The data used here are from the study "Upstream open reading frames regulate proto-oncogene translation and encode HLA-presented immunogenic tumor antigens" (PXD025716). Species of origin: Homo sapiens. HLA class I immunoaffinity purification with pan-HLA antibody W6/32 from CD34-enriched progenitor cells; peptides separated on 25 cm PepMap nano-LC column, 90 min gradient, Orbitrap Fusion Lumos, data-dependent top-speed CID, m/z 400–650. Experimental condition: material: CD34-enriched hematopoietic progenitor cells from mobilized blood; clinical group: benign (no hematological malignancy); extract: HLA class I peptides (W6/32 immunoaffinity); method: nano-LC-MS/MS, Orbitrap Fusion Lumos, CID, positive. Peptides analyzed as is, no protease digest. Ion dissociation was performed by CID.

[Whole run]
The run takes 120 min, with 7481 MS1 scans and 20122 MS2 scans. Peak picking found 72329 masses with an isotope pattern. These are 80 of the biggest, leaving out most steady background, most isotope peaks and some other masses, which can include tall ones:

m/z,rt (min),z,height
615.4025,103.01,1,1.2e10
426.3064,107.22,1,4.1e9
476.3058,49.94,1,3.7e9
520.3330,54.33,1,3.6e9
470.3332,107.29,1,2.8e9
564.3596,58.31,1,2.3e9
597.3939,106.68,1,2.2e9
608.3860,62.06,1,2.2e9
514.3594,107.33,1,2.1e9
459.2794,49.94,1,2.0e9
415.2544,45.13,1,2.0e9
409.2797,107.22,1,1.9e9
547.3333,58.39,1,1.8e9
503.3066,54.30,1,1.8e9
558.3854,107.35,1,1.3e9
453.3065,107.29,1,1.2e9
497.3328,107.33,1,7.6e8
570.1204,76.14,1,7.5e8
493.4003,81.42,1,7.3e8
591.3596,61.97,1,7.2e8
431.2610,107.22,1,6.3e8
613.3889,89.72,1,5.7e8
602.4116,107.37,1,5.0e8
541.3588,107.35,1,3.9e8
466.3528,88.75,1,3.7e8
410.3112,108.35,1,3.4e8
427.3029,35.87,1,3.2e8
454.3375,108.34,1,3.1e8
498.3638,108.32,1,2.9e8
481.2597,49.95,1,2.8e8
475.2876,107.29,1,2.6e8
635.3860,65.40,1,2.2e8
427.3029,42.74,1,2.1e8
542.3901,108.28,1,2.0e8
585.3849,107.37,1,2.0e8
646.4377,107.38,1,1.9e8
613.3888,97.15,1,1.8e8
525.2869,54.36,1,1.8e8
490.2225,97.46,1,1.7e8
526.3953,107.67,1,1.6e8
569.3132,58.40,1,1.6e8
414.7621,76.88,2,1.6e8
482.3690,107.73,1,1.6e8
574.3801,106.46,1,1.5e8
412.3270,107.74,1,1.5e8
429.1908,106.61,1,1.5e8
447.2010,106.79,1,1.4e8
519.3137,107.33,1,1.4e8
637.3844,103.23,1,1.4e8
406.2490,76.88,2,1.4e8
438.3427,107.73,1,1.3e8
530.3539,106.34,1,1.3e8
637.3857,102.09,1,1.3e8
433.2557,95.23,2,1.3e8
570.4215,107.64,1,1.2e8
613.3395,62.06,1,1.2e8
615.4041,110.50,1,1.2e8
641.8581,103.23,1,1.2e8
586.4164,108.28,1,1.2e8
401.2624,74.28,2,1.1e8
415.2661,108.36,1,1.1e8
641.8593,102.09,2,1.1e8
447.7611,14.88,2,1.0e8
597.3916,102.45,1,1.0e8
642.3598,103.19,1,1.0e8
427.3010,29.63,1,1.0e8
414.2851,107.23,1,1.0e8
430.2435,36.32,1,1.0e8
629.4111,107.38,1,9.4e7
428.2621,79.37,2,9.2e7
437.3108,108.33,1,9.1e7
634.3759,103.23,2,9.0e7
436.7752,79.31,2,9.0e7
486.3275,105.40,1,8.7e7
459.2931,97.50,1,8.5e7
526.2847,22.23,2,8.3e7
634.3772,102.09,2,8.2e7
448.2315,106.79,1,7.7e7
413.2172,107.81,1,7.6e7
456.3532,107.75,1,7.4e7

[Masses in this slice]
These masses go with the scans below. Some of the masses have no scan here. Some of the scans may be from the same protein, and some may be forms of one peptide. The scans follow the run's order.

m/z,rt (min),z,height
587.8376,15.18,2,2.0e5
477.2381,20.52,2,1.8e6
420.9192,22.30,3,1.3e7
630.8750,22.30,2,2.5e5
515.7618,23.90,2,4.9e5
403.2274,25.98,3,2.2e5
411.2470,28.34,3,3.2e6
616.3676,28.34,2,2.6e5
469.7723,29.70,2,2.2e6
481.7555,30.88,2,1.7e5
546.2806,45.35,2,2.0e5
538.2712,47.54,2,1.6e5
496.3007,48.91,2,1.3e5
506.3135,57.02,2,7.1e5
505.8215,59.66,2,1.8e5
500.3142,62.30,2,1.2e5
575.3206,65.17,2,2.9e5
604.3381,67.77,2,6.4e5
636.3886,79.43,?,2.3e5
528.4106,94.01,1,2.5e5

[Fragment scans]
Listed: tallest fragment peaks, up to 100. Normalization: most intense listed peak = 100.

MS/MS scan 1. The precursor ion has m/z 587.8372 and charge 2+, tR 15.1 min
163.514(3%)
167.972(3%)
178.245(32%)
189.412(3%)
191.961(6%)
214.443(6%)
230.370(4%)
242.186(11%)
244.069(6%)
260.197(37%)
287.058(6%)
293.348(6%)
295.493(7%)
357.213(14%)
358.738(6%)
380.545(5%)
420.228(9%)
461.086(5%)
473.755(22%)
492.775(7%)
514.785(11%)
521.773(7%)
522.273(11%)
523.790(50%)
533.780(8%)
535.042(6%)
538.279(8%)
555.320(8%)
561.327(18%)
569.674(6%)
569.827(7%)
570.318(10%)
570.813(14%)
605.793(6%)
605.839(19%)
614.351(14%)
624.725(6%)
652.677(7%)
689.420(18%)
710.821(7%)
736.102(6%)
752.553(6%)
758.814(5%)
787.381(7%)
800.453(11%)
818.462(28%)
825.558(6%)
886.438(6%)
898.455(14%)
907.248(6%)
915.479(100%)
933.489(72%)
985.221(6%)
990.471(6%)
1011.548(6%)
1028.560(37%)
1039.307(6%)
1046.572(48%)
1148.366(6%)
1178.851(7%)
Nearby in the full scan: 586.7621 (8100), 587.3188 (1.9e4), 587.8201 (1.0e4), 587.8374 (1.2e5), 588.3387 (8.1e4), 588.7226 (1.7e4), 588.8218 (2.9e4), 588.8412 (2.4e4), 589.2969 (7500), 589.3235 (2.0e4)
Suggested sequence: KIDEKTAELK (0.99)
Source protein: Kinetochore protein Nuf2 (NUF2, Q9BZD4)
Interpreted peaks: y2 260.20 | y5 561.33 | y6 689.42 | y7 818.46 | y8 933.49 | y9 1046.57 | y9^2+ 523.79 | b2 242.19 | b3 357.21 | b5 614.35 | b8 915.48 | b9 1028.56 | b9^2+ 514.79 | y7-H2O 800.45 | b8-NH3 898.46

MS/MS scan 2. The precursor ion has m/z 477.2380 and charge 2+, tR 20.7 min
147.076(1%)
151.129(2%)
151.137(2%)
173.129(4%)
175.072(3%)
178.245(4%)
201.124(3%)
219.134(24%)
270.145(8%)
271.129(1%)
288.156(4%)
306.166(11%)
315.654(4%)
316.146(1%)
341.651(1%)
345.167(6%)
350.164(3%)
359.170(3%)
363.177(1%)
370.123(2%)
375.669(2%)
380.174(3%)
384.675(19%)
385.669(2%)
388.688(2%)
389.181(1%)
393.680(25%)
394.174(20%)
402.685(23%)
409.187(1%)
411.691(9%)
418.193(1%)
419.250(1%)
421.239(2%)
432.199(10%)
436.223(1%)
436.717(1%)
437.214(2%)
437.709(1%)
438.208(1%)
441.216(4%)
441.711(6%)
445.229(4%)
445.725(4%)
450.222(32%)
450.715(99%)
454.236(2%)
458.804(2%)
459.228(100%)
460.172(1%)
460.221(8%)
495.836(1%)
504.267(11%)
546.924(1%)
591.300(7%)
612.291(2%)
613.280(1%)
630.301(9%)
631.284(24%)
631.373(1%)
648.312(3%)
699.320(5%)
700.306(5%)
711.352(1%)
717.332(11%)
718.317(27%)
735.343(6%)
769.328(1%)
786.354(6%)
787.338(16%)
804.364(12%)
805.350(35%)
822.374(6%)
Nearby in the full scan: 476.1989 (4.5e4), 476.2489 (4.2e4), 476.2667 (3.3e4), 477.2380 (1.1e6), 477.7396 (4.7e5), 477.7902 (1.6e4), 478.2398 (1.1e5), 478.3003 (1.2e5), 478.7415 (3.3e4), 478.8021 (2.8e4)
Suggested sequence: QPHSPTSSL (0.99)
Source protein: Angiomotin (AMOT, Q4VCS5)
Interpreted peaks: y2 219.13 | y3 306.17 | y5 504.27 | y6 591.30 | b3 363.18 | b6 648.31 | b7 735.34 | b8 822.37 | b8^2+ 411.69 | y2-H2O 201.12 | y3-H2O 288.16 | b3-H2O 345.17 | b4-H2O 432.20 | b6-H2O 630.30 | b6-NH3 631.28 | b6-H2O^2+ 315.65 | b6-NH3^2+ 316.15 | b7-H2O 717.33 | b7-NH3 718.32 | b7-H2O^2+ 359.17 | b8-H2O 804.36 | b8-NH3 805.35 | b8-H2O^2+ 402.69

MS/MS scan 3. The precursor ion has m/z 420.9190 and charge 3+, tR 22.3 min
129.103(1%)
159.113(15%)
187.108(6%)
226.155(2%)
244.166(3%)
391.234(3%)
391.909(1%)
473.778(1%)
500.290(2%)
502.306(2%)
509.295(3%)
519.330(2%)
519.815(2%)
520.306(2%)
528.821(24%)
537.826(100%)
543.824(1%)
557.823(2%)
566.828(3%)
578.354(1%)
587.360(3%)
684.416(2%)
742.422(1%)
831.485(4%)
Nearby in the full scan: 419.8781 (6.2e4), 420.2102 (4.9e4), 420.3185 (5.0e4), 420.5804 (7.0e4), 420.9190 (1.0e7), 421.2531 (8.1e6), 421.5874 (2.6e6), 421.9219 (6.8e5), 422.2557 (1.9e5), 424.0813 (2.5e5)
Suggested sequence: SVARLSQKFPK (0.99)
Source protein: Albumin (ALB, P02769, Bos taurus), a common contaminant
Interpreted peaks: y2 244.17 | y3 391.23 | y4 519.33 | y8^2+ 502.31 | y9^2+ 537.83 | y10^2+ 587.36 | y10^3+ 391.91 | b2 187.11 | b7 742.42 | b9^2+ 509.30 | b10^2+ 557.82 | y1-H2O 129.10 | y2-H2O 226.16 | y9-H2O^2+ 528.82 | y10-H2O^2+ 578.35 | b9-H2O^2+ 500.29 | a2 159.11

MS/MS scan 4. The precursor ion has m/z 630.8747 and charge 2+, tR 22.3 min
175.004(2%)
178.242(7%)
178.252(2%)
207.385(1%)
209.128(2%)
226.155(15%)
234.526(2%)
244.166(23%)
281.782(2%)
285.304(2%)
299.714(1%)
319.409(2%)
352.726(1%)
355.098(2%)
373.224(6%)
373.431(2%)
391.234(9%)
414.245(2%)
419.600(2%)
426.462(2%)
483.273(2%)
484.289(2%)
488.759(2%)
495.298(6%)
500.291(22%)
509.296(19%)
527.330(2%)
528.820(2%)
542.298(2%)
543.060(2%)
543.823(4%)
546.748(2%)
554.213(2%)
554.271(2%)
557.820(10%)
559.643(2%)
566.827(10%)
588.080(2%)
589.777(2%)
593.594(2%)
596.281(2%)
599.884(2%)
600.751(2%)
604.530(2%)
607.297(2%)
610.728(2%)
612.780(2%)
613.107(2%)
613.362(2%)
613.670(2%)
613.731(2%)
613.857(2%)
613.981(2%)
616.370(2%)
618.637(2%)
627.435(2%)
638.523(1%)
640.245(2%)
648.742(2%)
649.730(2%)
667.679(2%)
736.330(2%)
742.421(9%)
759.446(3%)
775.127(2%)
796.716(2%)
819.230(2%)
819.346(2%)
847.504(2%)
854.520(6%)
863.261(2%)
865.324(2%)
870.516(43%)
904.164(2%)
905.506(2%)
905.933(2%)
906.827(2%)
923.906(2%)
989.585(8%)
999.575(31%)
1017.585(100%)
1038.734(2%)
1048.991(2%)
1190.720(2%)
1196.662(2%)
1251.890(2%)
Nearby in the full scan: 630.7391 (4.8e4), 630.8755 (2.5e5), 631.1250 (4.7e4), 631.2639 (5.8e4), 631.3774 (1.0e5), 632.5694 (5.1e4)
The same neutral mass as scan 3, in a different charge state and at about the same time. Recurring here: that scan's b7, b9^2+, b10^2+, y2 and y3.
Suggested sequence: SVARLSQKFPK (0.99)
Source protein: Albumin (ALB, P02769, Bos taurus), a common contaminant
Interpreted peaks: y2 244.17 | y3 391.23 | y7 847.50 | b4 414.25 | b5 527.33 | b7 742.42 | b8 870.52 | b9 1017.59 | b9^2+ 509.30 | b10^2+ 557.82 | y2-H2O 226.16 | y3-H2O 373.22 | y9-H2O^2+ 528.82 | b9-H2O 999.58 | b9-H2O^2+ 500.29 | a9 989.59

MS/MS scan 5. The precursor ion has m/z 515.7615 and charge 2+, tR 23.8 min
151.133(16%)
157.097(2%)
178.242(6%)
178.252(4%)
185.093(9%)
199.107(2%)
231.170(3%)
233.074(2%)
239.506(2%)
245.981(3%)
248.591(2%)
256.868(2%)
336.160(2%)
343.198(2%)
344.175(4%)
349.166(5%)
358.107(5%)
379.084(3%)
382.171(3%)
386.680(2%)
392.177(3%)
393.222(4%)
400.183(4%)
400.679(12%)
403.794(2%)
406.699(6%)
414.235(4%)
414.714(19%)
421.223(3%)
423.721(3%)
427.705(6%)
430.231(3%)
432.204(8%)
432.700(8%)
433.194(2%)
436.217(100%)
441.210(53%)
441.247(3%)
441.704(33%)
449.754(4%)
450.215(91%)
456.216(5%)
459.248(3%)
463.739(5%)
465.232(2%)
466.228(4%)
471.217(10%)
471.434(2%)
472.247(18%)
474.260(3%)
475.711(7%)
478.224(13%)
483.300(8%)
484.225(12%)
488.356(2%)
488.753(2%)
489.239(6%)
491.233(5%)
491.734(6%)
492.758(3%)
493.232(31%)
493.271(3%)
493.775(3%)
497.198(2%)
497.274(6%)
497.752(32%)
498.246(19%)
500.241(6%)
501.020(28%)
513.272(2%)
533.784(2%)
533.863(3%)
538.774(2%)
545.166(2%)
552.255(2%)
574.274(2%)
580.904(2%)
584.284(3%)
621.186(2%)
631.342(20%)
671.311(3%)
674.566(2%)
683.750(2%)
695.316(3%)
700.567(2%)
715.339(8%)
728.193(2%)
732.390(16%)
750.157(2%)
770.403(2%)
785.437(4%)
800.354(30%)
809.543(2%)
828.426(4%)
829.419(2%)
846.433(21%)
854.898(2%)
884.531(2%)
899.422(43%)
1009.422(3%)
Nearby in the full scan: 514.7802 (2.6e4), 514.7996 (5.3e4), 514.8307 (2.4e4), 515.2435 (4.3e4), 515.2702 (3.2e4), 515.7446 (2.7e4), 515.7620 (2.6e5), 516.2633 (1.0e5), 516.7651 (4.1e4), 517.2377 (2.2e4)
Suggested sequence: SPNTDREVL (0.98)
Source protein: Cullin-7 (CUL7, Q14999)
Interpreted peaks: y2 231.17 | y5 631.34 | y6 732.39 | y7 846.43 | y7^2+ 423.72 | y8^2+ 472.25 | b2 185.09 | b4 400.18 | b6 671.31 | b6^2+ 336.16 | b7 800.35 | b7^2+ 400.68 | b8 899.42 | b8^2+ 450.22 | y7-H2O 828.43 | y7-H2O^2+ 414.71 | b4-H2O 382.17 | b5-H2O 497.20 | b8-H2O^2+ 441.21 | b8-NH3^2+ 441.70 | a2 157.10

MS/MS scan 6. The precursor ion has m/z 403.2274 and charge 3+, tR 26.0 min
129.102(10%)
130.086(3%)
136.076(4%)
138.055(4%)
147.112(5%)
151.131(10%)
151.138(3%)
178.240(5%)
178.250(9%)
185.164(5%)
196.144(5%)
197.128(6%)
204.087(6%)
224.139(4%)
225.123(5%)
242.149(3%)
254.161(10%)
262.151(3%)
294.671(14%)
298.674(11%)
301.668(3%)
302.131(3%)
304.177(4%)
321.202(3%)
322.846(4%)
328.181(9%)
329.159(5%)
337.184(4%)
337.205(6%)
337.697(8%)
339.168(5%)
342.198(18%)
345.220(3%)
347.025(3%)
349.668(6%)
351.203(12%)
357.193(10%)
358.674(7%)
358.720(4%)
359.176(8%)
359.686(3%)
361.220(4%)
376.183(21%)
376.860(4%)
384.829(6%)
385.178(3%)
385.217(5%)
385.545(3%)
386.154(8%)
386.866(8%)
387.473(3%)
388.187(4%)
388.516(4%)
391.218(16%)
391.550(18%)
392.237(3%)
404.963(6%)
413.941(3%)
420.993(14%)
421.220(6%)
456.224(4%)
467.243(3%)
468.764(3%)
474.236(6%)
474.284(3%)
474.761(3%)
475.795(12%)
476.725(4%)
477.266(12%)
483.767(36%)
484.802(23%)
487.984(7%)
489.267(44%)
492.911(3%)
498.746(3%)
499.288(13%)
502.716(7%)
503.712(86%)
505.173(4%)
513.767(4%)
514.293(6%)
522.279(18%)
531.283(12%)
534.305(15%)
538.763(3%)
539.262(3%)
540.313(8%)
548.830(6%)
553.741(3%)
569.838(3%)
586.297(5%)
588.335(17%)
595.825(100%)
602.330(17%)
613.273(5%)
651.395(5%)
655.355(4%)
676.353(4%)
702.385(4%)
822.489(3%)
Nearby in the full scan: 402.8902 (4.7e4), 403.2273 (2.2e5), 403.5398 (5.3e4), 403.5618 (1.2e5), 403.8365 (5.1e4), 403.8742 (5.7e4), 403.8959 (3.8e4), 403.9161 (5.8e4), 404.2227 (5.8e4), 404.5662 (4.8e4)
Suggested sequence: QLYSKVINDK (0.99)
Source protein: 26S proteasome non-ATPase regulatory subunit 1 (PSMD1, Q99460)
Interpreted peaks: y1 147.11 | y3 376.18 | y4 489.27 | y5 588.34 | y5^2+ 294.67 | y6^2+ 358.72 | y8^2+ 483.77 | y8^3+ 322.85 | y9^2+ 540.31 | b2 242.15 | b9^2+ 531.28 | y1-H2O 129.10 | y1-NH3 130.09 | y8-H2O^2+ 474.76 | b2-H2O 224.14 | b2-NH3 225.12 | b3-NH3 388.19 | b4-H2O 474.24 | b5-H2O 602.33 | b5-H2O^2+ 301.67 | b6-NH3 702.39 | b6-H2O^2+ 351.20 | b9-H2O^2+ 522.28 | immonium Y 136.08

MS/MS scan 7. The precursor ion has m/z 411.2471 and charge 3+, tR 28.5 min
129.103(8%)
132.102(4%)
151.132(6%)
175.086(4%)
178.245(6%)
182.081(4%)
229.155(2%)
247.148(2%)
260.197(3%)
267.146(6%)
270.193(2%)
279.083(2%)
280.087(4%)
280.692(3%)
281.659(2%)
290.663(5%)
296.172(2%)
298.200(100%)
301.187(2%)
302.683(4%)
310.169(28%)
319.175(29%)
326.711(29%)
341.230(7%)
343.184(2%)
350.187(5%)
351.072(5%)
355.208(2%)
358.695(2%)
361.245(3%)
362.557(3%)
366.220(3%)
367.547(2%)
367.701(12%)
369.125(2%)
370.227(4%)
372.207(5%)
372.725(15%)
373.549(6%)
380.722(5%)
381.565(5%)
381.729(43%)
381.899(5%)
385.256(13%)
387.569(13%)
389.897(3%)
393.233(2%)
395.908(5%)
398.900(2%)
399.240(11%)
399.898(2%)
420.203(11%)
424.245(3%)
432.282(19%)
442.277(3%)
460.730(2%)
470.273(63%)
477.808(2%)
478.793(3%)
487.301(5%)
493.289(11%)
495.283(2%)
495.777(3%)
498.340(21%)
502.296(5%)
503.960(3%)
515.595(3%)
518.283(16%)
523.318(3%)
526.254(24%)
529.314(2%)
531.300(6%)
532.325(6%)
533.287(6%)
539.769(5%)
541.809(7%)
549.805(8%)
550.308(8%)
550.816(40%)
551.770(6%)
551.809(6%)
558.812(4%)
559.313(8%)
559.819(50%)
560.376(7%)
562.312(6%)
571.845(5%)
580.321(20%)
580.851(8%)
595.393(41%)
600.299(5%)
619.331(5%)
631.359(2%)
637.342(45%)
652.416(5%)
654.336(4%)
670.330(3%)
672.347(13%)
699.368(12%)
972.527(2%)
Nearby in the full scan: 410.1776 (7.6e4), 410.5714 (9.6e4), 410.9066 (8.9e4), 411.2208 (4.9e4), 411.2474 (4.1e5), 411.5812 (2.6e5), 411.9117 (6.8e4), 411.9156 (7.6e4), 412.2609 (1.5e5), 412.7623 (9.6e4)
Suggested sequence: APRPASGPIRPI (0.99)
Source protein: Large ribosomal subunit protein eL13 (RPL13, P26373)
Interpreted peaks: y1 132.10 | y2 229.16 | y3 385.26 | y4 498.34 | y5 595.39 | y5^2+ 298.20 | y6 652.42 | y6^2+ 326.71 | y7^2+ 370.23 | y10^2+ 532.33 | y11^2+ 580.85 | y11^3+ 387.57 | b5 493.29 | b5^2+ 247.15 | b6 580.32 | b6^2+ 290.66 | b7 637.34 | b7^2+ 319.18 | b8^2+ 367.70 | b9^2+ 424.25 | b10^2+ 502.30 | b11^2+ 550.82 | y10-H2O^2+ 523.32 | y11-H2O^2+ 571.85 | b6-H2O 562.31 | b6-H2O^2+ 281.66 | b7-H2O 619.33 | b7-H2O^2+ 310.17 | b8-H2O^2+ 358.70 | int. IR 270.19

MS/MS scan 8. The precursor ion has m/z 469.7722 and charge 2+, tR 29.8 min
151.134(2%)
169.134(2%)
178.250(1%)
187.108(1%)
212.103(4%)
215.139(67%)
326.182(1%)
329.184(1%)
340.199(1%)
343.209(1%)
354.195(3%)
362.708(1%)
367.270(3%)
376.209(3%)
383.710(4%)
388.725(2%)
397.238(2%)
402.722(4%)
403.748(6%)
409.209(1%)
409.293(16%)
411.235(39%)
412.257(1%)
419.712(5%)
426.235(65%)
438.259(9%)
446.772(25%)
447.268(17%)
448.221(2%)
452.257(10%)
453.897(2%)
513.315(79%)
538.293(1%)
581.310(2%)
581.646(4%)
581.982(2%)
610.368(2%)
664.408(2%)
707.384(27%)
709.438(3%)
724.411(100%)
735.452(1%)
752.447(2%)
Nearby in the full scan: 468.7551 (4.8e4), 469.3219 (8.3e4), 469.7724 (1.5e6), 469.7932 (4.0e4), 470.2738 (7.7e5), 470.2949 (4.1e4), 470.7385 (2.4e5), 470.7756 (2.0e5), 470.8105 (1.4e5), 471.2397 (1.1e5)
Suggested sequence: SVRAVPNPV (0.98)
Source protein: Polyadenylate-binding protein 1 (PABPC1, P11940)
Interpreted peaks: y2 215.14 | y3 329.18 | y4 426.24 | y7 752.45 | b2 187.11 | b3 343.21 | b5 513.32 | b6 610.37 | b7 724.41 | b7^2+ 362.71 | b8^2+ 411.24 | y4-NH3 409.21 | b3-NH3 326.18 | b7-NH3 707.38 | b7-NH3^2+ 354.20 | b8-NH3^2+ 402.72 | int. PN 212.10

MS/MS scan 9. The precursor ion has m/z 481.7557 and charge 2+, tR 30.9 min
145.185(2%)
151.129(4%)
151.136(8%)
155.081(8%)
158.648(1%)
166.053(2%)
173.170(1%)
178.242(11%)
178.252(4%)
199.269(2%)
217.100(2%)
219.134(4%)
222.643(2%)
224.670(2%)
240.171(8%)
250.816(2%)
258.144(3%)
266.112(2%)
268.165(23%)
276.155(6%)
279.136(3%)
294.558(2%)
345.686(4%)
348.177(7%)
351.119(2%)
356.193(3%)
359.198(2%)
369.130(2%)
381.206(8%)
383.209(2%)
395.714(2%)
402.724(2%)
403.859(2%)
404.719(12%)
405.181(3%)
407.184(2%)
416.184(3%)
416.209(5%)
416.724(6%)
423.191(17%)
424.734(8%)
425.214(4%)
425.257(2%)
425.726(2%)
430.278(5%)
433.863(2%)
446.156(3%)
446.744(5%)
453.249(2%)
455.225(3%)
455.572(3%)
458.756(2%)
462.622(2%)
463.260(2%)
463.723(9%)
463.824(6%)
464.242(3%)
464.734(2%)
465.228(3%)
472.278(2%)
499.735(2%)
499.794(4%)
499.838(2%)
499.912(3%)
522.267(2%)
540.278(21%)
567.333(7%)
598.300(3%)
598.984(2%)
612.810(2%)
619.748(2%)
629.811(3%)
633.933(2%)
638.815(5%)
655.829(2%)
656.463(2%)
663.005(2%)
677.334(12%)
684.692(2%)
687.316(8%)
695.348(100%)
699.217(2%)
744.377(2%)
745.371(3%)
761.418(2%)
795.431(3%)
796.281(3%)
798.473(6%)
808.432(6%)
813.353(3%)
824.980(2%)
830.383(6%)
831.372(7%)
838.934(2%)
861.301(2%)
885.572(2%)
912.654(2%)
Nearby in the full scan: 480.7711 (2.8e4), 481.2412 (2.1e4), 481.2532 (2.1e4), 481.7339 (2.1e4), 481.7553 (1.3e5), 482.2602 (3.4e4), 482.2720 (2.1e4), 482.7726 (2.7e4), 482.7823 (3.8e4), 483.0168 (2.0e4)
Suggested sequence: GPLPNQHSL (0.99)
Source protein: Angiomotin (AMOT, Q4VCS5)
Interpreted peaks: y2 219.13 | y3 356.19 | y5 598.30 | y6 695.35 | y6^2+ 348.18 | y7 808.43 | y7^2+ 404.72 | y8^2+ 453.25 | b2 155.08 | b3 268.17 | b7 744.38 | b8^2+ 416.21 | y6-H2O 677.33 | y7-H2O^2+ 395.71 | a3 240.17

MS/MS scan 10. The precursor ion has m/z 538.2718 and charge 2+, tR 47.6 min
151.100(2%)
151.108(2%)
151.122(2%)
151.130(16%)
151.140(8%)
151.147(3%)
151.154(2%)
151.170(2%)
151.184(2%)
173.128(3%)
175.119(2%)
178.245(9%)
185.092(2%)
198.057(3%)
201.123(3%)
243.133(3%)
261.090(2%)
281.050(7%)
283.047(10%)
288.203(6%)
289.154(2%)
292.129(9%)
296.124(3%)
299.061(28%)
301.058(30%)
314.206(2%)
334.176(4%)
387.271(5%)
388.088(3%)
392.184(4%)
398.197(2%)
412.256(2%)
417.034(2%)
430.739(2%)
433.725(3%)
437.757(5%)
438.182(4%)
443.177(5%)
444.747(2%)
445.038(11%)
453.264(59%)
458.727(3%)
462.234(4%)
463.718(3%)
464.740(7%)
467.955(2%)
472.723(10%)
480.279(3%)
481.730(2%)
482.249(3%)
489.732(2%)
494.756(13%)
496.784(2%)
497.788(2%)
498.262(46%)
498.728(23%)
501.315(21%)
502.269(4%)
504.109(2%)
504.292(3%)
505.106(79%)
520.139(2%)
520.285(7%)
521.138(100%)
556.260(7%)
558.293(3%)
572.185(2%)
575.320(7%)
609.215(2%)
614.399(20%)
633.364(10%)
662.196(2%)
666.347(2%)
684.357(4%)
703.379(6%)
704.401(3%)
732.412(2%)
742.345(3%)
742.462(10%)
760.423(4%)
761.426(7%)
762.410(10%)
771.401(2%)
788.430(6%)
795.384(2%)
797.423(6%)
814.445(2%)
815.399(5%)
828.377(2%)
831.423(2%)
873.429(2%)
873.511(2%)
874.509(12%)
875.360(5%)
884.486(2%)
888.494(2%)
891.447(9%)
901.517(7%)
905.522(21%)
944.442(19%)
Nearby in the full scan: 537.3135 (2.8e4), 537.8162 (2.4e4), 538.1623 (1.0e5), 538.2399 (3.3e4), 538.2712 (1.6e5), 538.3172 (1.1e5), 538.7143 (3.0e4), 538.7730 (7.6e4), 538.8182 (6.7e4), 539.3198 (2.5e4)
Suggested sequence: SPEELKMEL (0.90)
Source protein: Glia maturation factor gamma (GMFG, O60234)
Interpreted peaks: y3 392.18 | y4 520.29 | y5 633.36 | y6 762.41 | y7 891.45 | y8^2+ 494.76 | b2 185.09 | b4 443.18 | b5 556.26 | b6 684.36 | b7 815.40 | b8 944.44 | b8^2+ 472.72 | y2-H2O 243.13 | y4-H2O 502.27 | b3-H2O 296.12 | b6-H2O 666.35 | b8-H2O^2+ 463.72
Looks chimeric with: AVYQINVLR, charge 2, m/z 538.32; its peaks: y1 175.12 | y2 288.20 | b3 334.18 | y3 387.27 | b4 462.23 | y4 501.32 | b5 575.32 | y5 614.40 | y6 742.46 | b7 788.43 | b8 901.52 | y7 905.52

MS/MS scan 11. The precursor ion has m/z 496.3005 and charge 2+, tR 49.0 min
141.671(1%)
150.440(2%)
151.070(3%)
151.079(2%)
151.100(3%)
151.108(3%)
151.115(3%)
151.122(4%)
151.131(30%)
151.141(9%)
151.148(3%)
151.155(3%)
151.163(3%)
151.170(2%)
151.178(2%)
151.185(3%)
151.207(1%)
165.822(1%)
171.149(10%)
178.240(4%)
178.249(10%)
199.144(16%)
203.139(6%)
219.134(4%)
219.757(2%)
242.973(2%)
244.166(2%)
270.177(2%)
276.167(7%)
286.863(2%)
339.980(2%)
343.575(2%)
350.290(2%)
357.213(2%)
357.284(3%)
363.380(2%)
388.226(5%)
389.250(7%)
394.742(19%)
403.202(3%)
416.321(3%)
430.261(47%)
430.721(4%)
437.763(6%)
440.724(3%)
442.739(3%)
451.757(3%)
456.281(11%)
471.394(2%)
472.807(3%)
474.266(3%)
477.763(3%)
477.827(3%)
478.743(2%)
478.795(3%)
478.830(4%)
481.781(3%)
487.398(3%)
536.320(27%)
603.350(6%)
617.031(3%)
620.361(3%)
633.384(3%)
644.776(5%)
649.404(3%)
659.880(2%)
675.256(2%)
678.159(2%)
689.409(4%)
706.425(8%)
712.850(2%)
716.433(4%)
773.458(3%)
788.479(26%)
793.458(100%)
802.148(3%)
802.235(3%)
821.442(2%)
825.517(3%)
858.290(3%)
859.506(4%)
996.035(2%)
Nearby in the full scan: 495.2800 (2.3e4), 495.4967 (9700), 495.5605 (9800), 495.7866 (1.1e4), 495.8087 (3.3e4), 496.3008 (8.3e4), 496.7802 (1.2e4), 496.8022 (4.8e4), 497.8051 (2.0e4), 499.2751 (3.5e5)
Suggested sequence: VVSGLFLTR (0.99)
Source protein: ATP-binding cassette sub-family D member 3 (ABCD3, P28288)
Interpreted peaks: y2 276.17 | y3 389.25 | y4 536.32 | y5 649.40 | y6 706.43 | y7 793.46 | b2 199.14 | b5 456.28 | b6 603.35 | b7 716.43 | y7-H2O^2+ 388.23 | y8-H2O^2+ 437.76 | a2 171.15 | int. VSGL 357.21

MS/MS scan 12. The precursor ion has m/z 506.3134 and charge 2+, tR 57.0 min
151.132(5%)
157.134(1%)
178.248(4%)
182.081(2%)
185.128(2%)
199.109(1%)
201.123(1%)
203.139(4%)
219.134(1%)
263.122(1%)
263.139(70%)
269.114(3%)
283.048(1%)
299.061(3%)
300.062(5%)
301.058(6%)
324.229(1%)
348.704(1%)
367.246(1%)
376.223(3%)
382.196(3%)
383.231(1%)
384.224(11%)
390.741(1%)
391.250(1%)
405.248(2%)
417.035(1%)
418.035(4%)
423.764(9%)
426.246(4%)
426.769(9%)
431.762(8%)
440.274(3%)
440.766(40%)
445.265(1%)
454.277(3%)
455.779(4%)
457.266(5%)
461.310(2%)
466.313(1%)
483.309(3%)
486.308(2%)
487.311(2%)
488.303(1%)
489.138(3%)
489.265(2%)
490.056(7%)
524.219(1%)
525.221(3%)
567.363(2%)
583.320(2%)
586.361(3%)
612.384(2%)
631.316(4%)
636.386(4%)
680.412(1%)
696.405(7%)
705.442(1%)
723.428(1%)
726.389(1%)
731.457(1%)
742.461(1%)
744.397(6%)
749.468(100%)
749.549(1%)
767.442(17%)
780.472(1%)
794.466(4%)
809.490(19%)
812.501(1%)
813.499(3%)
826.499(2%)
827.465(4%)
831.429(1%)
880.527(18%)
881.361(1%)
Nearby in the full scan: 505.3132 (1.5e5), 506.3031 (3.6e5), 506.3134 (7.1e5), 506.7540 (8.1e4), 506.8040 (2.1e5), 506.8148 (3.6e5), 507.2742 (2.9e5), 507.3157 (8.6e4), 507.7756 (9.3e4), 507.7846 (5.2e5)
Suggested sequence: LPRVTELAL (0.99)
Source protein: DNA-dependent protein kinase catalytic subunit (PRKDC, P78527)
Interpreted peaks: y2 203.14 | y4 445.27 | b3 367.25 | b4 466.31 | b5 567.36 | b6 696.41 | b6^2+ 348.70 | b7 809.49 | b7^2+ 405.25 | b8 880.53 | b8^2+ 440.77 | y2-H2O 185.13 | b8-H2O^2+ 431.76 | int. PRVT 454.28 | int. PRVTE 583.32

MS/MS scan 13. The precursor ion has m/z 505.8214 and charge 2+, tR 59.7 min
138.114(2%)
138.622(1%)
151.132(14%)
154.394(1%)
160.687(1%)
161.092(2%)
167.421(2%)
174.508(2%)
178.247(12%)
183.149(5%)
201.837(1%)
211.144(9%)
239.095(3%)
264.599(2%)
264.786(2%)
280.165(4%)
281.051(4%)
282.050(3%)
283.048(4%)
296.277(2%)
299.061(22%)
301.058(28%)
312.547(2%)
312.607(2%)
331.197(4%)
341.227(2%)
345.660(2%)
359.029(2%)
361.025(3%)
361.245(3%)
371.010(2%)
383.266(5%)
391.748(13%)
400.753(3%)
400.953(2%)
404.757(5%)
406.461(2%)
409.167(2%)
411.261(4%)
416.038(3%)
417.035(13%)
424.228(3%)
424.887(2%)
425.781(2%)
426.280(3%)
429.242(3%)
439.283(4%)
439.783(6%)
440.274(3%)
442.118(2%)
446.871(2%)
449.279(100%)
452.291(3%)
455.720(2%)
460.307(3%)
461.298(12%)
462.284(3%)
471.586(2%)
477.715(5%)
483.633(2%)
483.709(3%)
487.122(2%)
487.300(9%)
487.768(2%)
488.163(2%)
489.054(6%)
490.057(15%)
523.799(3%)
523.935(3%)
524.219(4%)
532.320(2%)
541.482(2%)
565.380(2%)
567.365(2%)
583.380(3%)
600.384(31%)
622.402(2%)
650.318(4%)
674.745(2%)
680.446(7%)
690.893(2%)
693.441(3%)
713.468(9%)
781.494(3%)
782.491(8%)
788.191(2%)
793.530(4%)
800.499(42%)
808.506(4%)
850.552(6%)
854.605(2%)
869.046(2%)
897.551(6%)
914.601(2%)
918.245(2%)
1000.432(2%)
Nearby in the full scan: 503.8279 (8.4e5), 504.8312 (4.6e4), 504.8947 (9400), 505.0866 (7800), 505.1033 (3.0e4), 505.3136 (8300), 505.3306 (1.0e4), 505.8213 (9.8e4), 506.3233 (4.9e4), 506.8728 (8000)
Suggested sequence: LPSLLRLGAA (0.99)
Source protein: Peptidoglycan recognition protein 1 (PGLYRP1, O75594)
Interpreted peaks: y2 161.09 | y4 331.20 | y5 487.30 | y6 600.38 | y7 713.47 | y8 800.50 | y8^2+ 400.75 | y9 897.55 | y9^2+ 449.28 | b2 211.14 | b4 411.26 | b6 680.45 | b7 793.53 | b8 850.55 | b8^2+ 425.78 | b9^2+ 461.30 | y8-H2O 782.49 | y8-H2O^2+ 391.75 | y9-H2O^2+ 440.27 | b3-H2O 280.17 | b9-H2O^2+ 452.29 | a2 183.15 | a4 383.27 | int. PSLLR 567.37

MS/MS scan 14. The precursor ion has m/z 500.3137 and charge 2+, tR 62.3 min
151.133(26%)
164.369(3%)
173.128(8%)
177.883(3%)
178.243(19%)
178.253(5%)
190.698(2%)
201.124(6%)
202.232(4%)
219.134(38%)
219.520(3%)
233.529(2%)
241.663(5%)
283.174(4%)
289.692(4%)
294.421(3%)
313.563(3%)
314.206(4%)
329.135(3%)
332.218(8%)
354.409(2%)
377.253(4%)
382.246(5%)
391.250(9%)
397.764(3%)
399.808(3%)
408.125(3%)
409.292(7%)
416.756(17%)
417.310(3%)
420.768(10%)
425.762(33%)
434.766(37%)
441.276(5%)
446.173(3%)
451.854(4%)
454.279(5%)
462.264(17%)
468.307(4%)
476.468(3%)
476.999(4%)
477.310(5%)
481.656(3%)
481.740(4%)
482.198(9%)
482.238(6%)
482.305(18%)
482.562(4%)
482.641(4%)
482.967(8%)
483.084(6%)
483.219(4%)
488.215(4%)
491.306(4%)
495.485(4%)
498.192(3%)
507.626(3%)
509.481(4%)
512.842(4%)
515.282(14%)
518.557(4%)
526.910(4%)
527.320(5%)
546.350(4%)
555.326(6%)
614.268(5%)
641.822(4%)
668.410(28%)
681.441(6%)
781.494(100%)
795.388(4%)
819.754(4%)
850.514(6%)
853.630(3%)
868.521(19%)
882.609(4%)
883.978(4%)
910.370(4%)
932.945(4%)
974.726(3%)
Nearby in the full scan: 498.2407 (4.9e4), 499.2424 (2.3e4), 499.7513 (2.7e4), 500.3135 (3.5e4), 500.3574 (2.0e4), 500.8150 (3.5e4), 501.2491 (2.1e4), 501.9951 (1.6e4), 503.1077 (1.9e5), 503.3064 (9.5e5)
Suggested sequence: SPRLTLLSL (0.99)
Source protein: Antigen peptide transporter 2 (TAP2, Q03519)
Interpreted peaks: y2 219.13 | y3 332.22 | y5 546.35 | b4 454.28 | b5 555.33 | b6 668.41 | b7 781.49 | b7^2+ 391.25 | b8 868.52 | b8^2+ 434.77 | y2-H2O 201.12 | y3-H2O 314.21 | b7-H2O^2+ 382.25 | b8-H2O 850.51 | b8-H2O^2+ 425.76 | prec-H2O^2+ 491.31

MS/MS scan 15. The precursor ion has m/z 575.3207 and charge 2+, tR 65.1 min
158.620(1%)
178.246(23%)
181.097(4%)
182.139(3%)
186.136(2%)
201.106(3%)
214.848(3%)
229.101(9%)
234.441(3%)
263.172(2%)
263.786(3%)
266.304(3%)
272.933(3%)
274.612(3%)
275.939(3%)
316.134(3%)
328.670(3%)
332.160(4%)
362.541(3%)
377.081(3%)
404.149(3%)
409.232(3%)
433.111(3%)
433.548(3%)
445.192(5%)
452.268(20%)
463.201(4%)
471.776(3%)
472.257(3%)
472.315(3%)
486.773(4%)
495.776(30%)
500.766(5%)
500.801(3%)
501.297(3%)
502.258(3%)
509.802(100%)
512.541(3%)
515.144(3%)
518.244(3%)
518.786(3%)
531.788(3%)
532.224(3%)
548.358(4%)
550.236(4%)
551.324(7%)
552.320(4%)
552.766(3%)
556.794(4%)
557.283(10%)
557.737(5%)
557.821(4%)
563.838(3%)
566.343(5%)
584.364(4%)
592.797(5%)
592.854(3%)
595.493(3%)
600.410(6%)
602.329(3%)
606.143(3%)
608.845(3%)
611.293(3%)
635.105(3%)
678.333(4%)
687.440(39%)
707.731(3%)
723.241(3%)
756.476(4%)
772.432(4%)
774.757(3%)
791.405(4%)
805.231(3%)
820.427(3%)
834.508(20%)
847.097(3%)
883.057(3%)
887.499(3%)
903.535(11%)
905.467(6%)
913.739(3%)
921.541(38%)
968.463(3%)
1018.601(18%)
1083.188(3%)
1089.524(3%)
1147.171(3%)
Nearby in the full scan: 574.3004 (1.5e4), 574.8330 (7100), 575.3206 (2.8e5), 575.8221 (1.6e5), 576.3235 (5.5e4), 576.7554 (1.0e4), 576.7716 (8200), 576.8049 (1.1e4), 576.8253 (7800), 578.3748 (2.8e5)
Suggested sequence: MPSFSKIGGIL (0.99)
Source protein: Ras GTPase-activating-like protein IQGAP2 (IQGAP2, Q13576)
Interpreted peaks: y5 472.32 | y6 600.41 | y7 687.44 | y8 834.51 | y9 921.54 | y10 1018.60 | y10^2+ 509.80 | b2 229.10 | b3 316.13 | b4 463.20 | b5 550.24 | b6 678.33 | b7 791.41 | b9 905.47 | y9-H2O 903.54 | y9-H2O^2+ 452.27 | y10-H2O^2+ 500.80 | b4-H2O 445.19 | b5-H2O 532.22 | b10-H2O^2+ 500.77 | a2 201.11 | int. PSF 332.16 | y10-H2O^2+ iso1 501.30

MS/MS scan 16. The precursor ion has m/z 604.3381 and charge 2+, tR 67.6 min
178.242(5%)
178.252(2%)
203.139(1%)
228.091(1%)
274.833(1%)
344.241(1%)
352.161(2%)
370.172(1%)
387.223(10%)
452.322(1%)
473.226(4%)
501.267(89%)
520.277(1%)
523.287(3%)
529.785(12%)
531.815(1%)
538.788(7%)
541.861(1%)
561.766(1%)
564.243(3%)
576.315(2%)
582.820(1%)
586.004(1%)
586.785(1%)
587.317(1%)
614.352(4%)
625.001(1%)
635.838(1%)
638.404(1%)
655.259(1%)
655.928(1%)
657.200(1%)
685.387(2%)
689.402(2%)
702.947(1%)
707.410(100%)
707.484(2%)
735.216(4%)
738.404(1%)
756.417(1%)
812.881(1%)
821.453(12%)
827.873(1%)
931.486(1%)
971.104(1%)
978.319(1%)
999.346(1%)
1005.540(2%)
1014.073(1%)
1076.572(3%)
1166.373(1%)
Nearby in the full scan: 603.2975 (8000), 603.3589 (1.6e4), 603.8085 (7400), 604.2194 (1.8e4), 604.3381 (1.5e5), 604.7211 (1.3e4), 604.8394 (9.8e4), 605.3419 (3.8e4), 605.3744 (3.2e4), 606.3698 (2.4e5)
Suggested sequence: SPPQLALNPSAL (0.99)
Source protein: Fetuin-B (FETUB, Q9UGM5)
Interpreted peaks: y2 203.14 | y4 387.22 | y5 501.27 | y6 614.35 | y7 685.39 | b5 523.29 | b7 707.41 | b8 821.45 | b10 1005.54 | b11 1076.57 | b6-H2O 576.32 | b7-H2O 689.40 | int. NPSA 370.17

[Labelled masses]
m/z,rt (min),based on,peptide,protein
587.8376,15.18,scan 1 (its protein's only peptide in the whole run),KIDEKTAELK,NUF2 (rests on one peptide)
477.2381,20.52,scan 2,QPHSPTSSL,AMOT
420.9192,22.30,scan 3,SVARLSQKFPK,"ALB of Bos taurus, a contaminant"
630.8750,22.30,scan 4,SVARLSQKFPK,"ALB of Bos taurus, a contaminant"
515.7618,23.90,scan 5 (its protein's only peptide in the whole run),SPNTDREVL,CUL7 (rests on one peptide)
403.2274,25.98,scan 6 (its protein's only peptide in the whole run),QLYSKVINDK,PSMD1 (rests on one peptide)
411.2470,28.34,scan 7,APRPASGPIRPI,RPL13
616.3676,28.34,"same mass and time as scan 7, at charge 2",APRPASGPIRPI,RPL13
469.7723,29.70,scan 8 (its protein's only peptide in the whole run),SVRAVPNPV,PABPC1 (rests on one peptide)
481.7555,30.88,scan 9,GPLPNQHSL,AMOT
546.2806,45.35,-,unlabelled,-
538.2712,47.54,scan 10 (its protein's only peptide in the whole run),SPEELKMEL,GMFG (rests on one peptide)
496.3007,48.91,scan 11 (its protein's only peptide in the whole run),VVSGLFLTR,ABCD3 (rests on one peptide)
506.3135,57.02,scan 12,LPRVTELAL,PRKDC
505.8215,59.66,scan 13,LPSLLRLGAA,PGLYRP1
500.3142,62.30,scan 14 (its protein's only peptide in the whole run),SPRLTLLSL,TAP2 (rests on one peptide)
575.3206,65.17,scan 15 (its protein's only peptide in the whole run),MPSFSKIGGIL,IQGAP2 (rests on one peptide)
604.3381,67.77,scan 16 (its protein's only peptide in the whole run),SPPQLALNPSAL,FETUB (rests on one peptide)
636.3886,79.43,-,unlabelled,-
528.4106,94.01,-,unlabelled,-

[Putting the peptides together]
- Scans 2 and 9: 2 peptides of Angiomotin (AMOT, Q4VCS5). These scans cover residues 222-230 and 306-314 of its 1084 residues.